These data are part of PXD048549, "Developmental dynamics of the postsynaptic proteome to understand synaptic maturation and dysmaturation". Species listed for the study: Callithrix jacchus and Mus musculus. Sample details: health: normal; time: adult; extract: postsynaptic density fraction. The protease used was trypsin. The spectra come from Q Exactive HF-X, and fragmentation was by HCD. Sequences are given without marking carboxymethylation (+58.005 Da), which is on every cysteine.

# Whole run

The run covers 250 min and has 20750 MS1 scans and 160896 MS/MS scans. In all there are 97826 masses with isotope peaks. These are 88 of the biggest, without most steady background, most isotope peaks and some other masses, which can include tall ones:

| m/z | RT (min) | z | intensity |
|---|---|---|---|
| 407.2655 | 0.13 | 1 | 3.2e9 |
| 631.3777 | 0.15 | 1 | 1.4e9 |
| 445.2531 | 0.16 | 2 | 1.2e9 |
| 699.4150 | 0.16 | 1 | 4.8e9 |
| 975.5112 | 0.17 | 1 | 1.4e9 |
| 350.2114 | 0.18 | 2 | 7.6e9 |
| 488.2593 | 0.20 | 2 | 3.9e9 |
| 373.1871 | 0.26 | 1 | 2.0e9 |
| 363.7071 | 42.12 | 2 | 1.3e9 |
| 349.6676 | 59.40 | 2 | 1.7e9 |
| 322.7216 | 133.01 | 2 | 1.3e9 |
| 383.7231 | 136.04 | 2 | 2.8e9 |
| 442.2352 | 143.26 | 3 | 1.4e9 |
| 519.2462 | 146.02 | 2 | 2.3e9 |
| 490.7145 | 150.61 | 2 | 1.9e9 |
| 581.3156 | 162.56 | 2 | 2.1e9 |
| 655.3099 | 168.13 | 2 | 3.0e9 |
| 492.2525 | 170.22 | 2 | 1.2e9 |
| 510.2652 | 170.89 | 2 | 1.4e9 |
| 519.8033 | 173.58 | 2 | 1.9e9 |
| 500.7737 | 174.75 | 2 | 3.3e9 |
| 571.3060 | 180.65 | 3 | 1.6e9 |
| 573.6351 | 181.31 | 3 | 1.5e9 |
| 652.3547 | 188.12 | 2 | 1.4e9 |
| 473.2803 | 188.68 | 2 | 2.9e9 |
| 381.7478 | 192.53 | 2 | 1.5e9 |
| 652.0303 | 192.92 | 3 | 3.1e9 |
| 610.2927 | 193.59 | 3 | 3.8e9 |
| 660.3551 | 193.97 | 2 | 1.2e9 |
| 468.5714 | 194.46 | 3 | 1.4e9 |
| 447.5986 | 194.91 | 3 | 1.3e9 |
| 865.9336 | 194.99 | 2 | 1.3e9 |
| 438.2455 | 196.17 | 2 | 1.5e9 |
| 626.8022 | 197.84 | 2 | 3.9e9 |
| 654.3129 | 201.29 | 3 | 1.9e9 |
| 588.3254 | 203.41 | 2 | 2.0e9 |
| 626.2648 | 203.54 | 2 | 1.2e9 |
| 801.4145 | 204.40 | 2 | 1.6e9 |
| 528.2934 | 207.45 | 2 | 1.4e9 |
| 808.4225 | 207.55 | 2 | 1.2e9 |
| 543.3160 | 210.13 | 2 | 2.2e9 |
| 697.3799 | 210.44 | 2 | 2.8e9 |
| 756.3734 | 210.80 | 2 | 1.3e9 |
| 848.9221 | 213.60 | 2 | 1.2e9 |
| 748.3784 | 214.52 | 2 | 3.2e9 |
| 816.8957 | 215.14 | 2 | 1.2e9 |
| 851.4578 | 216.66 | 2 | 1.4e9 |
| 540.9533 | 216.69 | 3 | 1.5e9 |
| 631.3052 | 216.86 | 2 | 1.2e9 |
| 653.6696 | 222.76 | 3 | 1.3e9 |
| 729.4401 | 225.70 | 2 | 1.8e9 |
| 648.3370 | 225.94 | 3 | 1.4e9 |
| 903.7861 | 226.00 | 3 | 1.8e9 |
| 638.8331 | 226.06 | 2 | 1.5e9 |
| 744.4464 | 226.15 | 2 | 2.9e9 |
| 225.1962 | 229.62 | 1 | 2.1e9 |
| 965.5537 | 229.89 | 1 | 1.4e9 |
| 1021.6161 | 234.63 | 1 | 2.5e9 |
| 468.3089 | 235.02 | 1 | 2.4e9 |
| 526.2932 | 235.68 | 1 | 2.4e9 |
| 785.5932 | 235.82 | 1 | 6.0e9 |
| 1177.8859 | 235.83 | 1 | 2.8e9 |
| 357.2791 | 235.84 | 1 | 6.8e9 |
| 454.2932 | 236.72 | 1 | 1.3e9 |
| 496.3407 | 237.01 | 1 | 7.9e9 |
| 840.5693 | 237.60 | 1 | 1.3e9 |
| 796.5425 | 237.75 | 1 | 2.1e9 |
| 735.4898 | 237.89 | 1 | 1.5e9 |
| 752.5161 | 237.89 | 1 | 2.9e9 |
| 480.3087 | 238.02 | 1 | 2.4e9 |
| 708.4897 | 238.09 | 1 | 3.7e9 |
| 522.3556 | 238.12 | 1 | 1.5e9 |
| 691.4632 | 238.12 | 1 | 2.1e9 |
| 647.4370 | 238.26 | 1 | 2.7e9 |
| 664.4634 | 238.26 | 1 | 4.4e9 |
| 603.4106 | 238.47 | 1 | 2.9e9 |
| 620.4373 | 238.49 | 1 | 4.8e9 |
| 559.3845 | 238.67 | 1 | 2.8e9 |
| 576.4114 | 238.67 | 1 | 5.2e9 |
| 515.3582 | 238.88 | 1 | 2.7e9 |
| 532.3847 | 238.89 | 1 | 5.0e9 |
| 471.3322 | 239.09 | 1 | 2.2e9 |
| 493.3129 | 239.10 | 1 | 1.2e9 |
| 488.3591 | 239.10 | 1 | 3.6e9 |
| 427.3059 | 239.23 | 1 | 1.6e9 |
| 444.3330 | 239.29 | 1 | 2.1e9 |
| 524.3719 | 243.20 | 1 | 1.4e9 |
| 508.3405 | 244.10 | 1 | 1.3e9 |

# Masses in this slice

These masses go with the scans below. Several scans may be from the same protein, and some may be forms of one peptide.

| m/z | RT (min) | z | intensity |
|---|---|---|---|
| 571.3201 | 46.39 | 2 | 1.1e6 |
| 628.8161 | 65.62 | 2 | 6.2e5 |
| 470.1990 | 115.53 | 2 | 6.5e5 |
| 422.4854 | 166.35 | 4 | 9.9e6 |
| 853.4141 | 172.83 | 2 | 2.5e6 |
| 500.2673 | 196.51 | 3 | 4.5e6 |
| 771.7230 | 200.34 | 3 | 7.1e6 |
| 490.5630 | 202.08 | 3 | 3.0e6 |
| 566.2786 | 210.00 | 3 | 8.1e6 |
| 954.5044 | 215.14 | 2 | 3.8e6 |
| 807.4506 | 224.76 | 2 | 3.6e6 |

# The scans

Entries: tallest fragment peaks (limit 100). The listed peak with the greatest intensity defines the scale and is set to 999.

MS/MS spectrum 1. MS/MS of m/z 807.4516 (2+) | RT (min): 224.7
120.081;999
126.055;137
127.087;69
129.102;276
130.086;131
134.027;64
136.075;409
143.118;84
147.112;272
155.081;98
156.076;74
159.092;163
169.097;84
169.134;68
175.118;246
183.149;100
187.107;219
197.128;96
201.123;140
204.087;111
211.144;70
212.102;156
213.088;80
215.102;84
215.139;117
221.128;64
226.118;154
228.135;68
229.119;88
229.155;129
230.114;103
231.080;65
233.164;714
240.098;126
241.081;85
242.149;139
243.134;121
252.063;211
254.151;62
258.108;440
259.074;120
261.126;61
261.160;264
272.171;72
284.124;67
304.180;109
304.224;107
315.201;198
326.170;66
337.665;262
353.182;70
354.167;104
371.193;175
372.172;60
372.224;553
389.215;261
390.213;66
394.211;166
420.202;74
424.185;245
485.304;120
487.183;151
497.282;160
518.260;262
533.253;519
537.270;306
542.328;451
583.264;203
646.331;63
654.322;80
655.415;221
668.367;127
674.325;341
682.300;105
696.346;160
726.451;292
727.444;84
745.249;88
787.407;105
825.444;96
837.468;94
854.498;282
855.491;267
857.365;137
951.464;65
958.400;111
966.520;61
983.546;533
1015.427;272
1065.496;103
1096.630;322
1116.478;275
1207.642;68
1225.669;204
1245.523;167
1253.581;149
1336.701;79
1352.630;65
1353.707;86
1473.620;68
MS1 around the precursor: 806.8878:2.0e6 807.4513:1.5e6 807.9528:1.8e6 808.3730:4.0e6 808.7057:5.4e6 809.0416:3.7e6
Best hit: FIQEIEQALGLGPAK
Conf.: 99%
Source protein: a variant or close relative of Exocyst complex component Sec8 (EXOC4, U3F757)
Peak identities: imm. F (120.081), y1-H2O (129.102), y1-NH3 (130.086), y1 (147.112), y2-NH3 (201.123), internal GPA (226.118), internal GLG (228.135), a2 (233.164), internal ALG (242.149), b2 (261.160), y3 (315.201), internal IQE-H2O (353.182), internal EIE-H2O (354.167), internal IQE (371.193), internal EIE (372.172), y4 (372.224), b3 (389.215), y5 (485.304), b4 (518.260), y6 (542.328), y7 (655.415), y13-H2O(2+) (668.367), y8 (726.451), y9-NH3 (837.468), y9 (854.498), y10-NH3 (966.520), y10 (983.546), y11 (1096.630), y12 (1225.669), y13-NH3 (1336.701)

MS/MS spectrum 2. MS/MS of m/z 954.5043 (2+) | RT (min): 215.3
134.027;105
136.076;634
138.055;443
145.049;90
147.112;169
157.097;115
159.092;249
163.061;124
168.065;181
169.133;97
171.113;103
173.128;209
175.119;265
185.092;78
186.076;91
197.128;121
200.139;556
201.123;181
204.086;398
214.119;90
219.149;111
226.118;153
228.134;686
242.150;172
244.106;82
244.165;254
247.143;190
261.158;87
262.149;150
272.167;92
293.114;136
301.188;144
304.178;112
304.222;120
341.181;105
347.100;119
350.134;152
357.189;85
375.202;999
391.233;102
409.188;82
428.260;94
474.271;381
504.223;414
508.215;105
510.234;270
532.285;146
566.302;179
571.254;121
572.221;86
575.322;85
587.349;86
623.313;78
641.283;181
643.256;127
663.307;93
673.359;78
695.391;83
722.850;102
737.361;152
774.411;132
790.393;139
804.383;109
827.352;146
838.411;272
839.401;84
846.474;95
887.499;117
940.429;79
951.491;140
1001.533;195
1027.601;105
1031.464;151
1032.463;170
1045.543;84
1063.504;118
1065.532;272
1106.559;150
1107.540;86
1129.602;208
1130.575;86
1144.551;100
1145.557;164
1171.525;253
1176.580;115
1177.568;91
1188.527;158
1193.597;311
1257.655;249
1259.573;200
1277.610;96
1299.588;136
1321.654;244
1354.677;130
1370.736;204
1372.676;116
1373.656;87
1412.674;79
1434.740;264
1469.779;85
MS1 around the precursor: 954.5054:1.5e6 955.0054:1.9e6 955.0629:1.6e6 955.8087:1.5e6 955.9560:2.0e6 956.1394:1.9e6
Best hit: NIFVLQQNLTNITM[+15.9949]SR
Conf.: 99%
Source protein: Exocyst complex component Sec8 (EXOC4, U3F757)
Peak identities: y1 (175.119), a2 (200.139), b2 (228.134), y2 (262.149), b3-H2O (357.189), b3 (375.202), y3 (409.188), b4 (474.271), y4 (510.234), b5 (587.349), y5 (623.313), y6-CH4SO (673.359), y6 (737.361), y7-CH4SO (774.411), y7 (838.411), y8-CH4SO (887.499), y8 (951.491), y9-CH4SO (1001.533), y9 (1065.532), y10-CH4SO (1129.602), y10-NH3 (1176.580), y10 (1193.597), y11-CH4SO (1257.655), y11 (1321.654), y12-CH4SO (1370.736), y12 (1434.740)

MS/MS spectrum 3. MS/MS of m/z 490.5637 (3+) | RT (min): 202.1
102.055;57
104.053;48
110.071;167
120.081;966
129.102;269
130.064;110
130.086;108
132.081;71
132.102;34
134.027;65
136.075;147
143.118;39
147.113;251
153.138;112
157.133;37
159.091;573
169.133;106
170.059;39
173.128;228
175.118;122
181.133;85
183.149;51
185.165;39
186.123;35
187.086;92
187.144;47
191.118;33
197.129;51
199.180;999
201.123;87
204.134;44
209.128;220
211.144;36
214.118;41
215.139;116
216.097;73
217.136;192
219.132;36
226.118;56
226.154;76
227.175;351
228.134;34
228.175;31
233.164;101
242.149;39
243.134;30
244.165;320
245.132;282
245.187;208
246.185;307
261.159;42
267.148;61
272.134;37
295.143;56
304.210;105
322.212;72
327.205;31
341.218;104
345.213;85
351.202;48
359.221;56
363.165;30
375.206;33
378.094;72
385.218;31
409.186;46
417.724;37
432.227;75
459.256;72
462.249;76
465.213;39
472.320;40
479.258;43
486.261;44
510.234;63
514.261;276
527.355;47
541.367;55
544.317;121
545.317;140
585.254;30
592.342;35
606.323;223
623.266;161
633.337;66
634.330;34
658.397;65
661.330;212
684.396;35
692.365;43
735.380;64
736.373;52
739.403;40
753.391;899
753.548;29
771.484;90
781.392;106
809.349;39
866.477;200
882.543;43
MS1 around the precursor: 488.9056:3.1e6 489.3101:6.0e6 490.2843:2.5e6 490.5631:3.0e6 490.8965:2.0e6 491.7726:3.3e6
Best hit: DRLEFWCTDVK
Conf.: 99%
Source protein: 26S proteasome non-ATPase regulatory subunit 13 (PSMD13, F7BU95)
Peak identities: imm. E (102.055), imm. F (120.081), y1-H2O (129.102), y1-NH3 (130.086), y1 (147.113), imm. W (159.091), b2 (272.134), internal CTD (378.094), b3 (385.218), b4 (514.261), y5 (623.266), a5 (633.337), b5 (661.330), y6 (809.349)

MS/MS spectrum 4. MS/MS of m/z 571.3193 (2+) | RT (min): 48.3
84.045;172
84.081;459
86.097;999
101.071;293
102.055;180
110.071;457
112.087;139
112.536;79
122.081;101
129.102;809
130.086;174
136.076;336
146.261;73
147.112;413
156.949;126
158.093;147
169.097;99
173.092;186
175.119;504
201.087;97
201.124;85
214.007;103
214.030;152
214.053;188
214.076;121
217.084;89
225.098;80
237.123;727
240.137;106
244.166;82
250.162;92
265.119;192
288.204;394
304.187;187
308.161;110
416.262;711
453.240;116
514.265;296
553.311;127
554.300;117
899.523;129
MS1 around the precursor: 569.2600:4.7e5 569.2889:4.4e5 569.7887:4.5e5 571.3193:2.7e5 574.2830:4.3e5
Best hit: no peptide assigned

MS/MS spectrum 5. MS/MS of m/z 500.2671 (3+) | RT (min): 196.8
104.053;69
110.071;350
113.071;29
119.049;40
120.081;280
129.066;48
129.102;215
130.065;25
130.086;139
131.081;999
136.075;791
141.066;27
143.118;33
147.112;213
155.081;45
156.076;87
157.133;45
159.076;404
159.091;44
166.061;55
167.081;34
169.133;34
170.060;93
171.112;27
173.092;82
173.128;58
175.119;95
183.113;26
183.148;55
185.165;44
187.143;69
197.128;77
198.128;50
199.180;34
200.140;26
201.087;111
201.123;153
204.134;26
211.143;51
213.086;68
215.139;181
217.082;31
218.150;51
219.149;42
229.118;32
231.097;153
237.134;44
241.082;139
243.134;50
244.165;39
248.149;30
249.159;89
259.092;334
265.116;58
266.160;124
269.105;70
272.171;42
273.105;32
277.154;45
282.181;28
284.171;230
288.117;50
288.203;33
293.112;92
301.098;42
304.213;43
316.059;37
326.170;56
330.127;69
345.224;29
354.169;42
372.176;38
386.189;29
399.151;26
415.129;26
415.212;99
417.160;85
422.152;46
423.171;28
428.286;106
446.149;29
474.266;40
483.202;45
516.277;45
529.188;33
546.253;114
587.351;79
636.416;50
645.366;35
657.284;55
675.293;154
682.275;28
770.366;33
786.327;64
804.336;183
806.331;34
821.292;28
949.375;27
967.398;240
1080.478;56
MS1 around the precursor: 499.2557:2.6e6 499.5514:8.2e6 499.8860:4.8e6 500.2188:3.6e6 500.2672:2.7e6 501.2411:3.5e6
Best hit: VHCFHYLIPLAK
Conf.: 99%
Source protein: Exocyst complex component Sec8 (EXOC4, U3F757)
Peak identities: imm. H (110.071), imm. F (120.081), y1-H2O (129.102), y1-NH3 (130.086), imm. Y (136.075), y1 (147.112), y2-H2O (200.140), y2-NH3 (201.123), y2 (218.150), b2 (237.134), internal PLA (282.181), b6(2+) (423.171), y4 (428.286), internal HCF (446.149), b5 (682.275)
Probably mixed in: SAEEIYEEMMHK (3+), giving b2 (159.076), y2 (284.171), b3 (288.117), y3 (415.212), b4 (417.160), y4 (546.253), y5 (675.293), y6 (804.336), y7 (967.398), y8 (1080.478)

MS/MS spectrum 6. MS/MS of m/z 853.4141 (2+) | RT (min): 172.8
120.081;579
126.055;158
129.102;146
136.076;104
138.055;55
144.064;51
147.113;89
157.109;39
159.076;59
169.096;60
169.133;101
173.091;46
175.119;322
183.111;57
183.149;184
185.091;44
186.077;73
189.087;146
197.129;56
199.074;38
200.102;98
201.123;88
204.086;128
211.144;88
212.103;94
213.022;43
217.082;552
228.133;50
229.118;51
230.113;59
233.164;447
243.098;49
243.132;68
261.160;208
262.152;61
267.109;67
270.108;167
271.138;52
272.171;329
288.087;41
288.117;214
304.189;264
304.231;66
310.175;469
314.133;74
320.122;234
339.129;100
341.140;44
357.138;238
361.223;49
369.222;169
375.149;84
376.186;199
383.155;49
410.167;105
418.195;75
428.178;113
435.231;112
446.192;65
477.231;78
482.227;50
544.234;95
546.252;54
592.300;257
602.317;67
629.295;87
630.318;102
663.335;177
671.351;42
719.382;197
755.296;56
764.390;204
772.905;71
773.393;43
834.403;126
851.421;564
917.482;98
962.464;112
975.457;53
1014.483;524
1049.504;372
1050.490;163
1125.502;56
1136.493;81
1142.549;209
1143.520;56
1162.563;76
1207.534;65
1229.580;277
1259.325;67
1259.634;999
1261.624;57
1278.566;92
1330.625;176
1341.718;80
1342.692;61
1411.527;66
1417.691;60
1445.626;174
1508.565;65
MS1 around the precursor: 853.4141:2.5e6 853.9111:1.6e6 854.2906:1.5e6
Best hit: FLDTSQYSTAGSSSVR
Conf.: 90%
Source protein: Exocyst complex component Sec8 (EXOC4, U3F757)
Peak identities: imm. F (120.081), imm. Y (136.076), y1-H2O (157.109), y1 (175.119), internal TAG-H2O (212.103), internal TAG (230.113), a2 (233.164), b2 (261.160), y3 (361.223), b3 (376.186), b4 (477.231), b5-H2O (546.252), y6 (592.300), y7 (663.335), y8 (764.390), y9-NH3 (834.403), y9 (851.421), y10 (1014.483), y11-NH3 (1125.502), y11 (1142.549), y12 (1229.580), y13 (1330.625), y14 (1445.626)

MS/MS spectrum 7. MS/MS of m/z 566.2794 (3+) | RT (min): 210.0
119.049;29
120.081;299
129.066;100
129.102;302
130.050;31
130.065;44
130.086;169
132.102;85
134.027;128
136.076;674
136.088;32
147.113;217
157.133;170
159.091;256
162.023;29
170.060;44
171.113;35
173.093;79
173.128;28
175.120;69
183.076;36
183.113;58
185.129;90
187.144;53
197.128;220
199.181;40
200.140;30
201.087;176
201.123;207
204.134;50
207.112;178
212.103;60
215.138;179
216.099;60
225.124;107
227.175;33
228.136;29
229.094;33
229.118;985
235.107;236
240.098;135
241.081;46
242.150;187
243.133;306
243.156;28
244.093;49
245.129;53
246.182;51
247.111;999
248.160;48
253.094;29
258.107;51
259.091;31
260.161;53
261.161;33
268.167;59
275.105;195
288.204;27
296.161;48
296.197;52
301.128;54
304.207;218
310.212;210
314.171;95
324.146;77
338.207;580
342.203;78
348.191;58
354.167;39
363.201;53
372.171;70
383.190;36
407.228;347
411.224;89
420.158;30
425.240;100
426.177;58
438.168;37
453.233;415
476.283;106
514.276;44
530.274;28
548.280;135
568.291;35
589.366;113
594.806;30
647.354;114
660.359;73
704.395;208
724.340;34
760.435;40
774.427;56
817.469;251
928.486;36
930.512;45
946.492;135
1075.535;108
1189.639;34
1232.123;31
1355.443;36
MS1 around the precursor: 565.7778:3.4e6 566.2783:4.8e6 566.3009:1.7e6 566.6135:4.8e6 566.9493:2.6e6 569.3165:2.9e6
Best hit: CLYALEEGIVHYTK
Conf.: 99%
Source protein: Large ribosomal subunit protein bL27m (MRPL27, F7IG40)
Peak identities: y1-H2O (129.102), y1-NH3 (130.086), a1 (134.027), imm. Y (136.076), y1 (147.113), a2 (247.111), y2 (248.160), b2 (275.105), internal LYA (348.191), y3 (411.224), b3-H2O (420.158), b3 (438.168), y4-H2O (530.274), y4 (548.280), y10(2+) (594.806), y5 (647.354), y6 (760.435), y7 (817.469), y8-H2O (928.486), y8 (946.492), y9 (1075.535)
Probably mixed in: EAILDIITSR (2+), giving y1 (175.120), b2 (201.087), b3 (314.171), y3 (363.201), y4 (476.283), y5 (589.366), y6 (704.395)

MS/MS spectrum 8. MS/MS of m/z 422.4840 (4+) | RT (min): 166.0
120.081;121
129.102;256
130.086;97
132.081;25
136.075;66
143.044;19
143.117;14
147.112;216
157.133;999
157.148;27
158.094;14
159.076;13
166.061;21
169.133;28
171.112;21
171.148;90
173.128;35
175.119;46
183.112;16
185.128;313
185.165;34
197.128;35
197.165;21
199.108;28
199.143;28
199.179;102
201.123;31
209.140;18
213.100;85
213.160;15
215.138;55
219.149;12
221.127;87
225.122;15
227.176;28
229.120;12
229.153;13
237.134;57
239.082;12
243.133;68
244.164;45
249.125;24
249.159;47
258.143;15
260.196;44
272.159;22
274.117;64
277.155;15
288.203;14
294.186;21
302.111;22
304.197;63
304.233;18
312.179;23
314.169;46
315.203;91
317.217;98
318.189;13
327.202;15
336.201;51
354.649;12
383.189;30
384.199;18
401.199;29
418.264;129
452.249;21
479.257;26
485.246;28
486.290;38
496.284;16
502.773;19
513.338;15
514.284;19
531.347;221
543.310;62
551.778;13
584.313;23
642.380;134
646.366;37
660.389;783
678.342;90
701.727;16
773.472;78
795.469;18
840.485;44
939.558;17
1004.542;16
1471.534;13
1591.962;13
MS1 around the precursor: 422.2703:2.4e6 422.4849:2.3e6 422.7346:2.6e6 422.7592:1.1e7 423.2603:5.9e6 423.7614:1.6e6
Best hit: TFVHVVPTKPEGTFK
Conf.: 99%
Source protein: Large ribosomal subunit protein bL27m (MRPL27, F7IG40)
Peak identities: imm. F (120.081), y1-H2O (129.102), y1-NH3 (130.086), y1 (147.112), a2 (221.127), b4(2+) (243.133), b2 (249.125), y2-NH3 (277.155), y2 (294.186), y4 (452.249), b4 (485.246), b9-H2O(2+) (496.284), y9(2+) (502.773), b14(3+) (514.284), y10-H2O(2+) (543.310), b5 (584.313), y6 (678.342), y9 (1004.542)
Probably mixed in: ALELTGLK (2+), giving b2 (185.128), y2 (260.196), b3 (314.169), y3 (317.217), y4 (418.264), y5 (531.347), y6 (660.389), y7 (773.472)

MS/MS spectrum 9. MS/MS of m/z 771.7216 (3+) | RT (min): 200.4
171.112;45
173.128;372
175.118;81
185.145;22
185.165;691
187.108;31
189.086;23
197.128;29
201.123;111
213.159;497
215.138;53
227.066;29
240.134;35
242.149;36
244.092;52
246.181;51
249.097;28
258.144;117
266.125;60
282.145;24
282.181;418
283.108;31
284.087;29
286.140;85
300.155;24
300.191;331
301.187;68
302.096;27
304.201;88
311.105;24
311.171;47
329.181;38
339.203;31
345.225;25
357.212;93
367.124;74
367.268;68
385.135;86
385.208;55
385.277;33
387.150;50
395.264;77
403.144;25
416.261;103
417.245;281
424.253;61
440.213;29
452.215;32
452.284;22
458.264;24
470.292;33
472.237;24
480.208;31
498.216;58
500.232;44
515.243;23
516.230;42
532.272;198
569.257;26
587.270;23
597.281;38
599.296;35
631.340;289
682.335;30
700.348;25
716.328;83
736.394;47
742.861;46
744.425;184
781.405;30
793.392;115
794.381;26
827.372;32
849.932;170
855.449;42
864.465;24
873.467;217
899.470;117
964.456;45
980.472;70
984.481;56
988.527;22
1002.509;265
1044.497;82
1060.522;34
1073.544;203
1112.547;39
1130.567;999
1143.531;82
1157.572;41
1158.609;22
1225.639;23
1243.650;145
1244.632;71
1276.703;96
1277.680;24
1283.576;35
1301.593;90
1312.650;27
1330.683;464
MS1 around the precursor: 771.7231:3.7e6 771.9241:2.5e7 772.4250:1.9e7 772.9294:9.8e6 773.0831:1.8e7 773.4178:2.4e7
Best hit: no reliable match

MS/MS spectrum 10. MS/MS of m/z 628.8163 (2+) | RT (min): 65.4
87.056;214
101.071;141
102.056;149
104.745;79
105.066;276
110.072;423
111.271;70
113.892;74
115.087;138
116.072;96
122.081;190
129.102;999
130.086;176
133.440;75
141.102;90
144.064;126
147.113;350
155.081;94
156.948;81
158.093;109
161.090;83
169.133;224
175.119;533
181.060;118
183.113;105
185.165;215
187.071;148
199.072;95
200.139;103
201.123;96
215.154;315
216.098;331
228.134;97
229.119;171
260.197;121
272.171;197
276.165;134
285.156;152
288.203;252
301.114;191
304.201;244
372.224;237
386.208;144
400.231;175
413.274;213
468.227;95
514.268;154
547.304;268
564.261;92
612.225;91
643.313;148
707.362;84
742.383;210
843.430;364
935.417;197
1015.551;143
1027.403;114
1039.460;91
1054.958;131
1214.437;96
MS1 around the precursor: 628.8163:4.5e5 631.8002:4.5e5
Best hit: GENLTVENQPR
Conf.: 99%
Source protein: Exocyst complex component Sec8 (EXOC4, U3F757)
Peak identities: imm. N (87.056), imm. Q (101.071), imm. E (102.056), y1-NH3 (158.093), y1 (175.119), b2 (187.071), y2 (272.171), b3 (301.114), y3 (400.231), y4 (514.268), y5 (643.313), y6 (742.383), y7 (843.430)

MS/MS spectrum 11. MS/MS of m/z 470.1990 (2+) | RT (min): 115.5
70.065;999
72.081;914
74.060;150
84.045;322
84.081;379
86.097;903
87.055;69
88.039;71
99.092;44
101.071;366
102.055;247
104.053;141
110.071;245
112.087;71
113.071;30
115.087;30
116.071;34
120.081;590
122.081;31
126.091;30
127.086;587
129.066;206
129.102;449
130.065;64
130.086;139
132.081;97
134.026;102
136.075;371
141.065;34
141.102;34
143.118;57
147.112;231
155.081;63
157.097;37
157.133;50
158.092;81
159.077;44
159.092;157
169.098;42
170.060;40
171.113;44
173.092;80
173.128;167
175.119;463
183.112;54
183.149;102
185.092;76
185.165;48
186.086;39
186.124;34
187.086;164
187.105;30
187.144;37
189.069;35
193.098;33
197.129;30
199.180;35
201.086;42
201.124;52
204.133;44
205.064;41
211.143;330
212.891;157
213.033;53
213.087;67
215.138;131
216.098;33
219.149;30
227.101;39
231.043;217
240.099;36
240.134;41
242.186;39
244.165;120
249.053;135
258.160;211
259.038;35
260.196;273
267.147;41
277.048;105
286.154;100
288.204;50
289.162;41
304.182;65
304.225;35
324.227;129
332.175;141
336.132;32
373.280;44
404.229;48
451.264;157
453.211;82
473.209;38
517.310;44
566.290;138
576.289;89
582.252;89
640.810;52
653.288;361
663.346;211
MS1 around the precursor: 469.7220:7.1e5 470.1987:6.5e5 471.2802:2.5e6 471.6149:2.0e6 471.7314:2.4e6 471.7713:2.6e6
Best hit: CDPDYLR
Conf.: 98%
Source protein: CKLF-like MARVEL transmembrane domain-containing protein 4 (Cmtm4, Q8CJ61, Mus musculus)
Peak identities: imm. P (70.065), imm. L/I (86.097), imm. D (88.039), imm. R-NH3 (112.087), a1 (134.026), imm. Y (136.075), y1-NH3 (158.092), y1 (175.119), a2 (249.053), b2-H2O (259.038), b2 (277.048), y2 (288.204), y5(2+) (332.175), y3 (451.264), y4 (566.290), y5 (663.346)

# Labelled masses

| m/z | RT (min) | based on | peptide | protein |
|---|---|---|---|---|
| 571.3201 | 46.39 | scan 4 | unassigned | - |
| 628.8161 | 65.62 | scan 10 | GENLTVENQPR | EXOC4 |
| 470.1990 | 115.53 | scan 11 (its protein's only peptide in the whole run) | CDPDYLR | Cmtm4 (rests on one peptide) |
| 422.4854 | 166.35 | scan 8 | TFVHVVPTKPEGTFK | MRPL27 |
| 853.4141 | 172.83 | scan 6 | FLDTSQYSTAGSSSVR | EXOC4 |
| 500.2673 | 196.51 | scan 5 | VHCFHYLIPLAK | EXOC4 |
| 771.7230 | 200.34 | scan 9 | unassigned | - |
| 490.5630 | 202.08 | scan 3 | DRLEFWCTDVK | PSMD13 |
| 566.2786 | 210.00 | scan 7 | CLYALEEGIVHYTK | MRPL27 |
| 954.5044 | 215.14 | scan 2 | NIFVLQQNLTNITM[+15.9949]SR | EXOC4 |
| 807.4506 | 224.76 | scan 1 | FIQEIEQALGLGPAK | a variant or close relative of EXOC4 |

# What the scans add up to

- Scans 1, 2, 5, 6 and 10: 5 peptides of Exocyst complex component Sec8 (EXOC4, U3F757) or of its close relatives.
- Scans 7 and 8: 2 peptides of Large ribosomal subunit protein bL27m (MRPL27, F7IG40). These scans cover residues 88-101 and 129-143 of its 148 residues.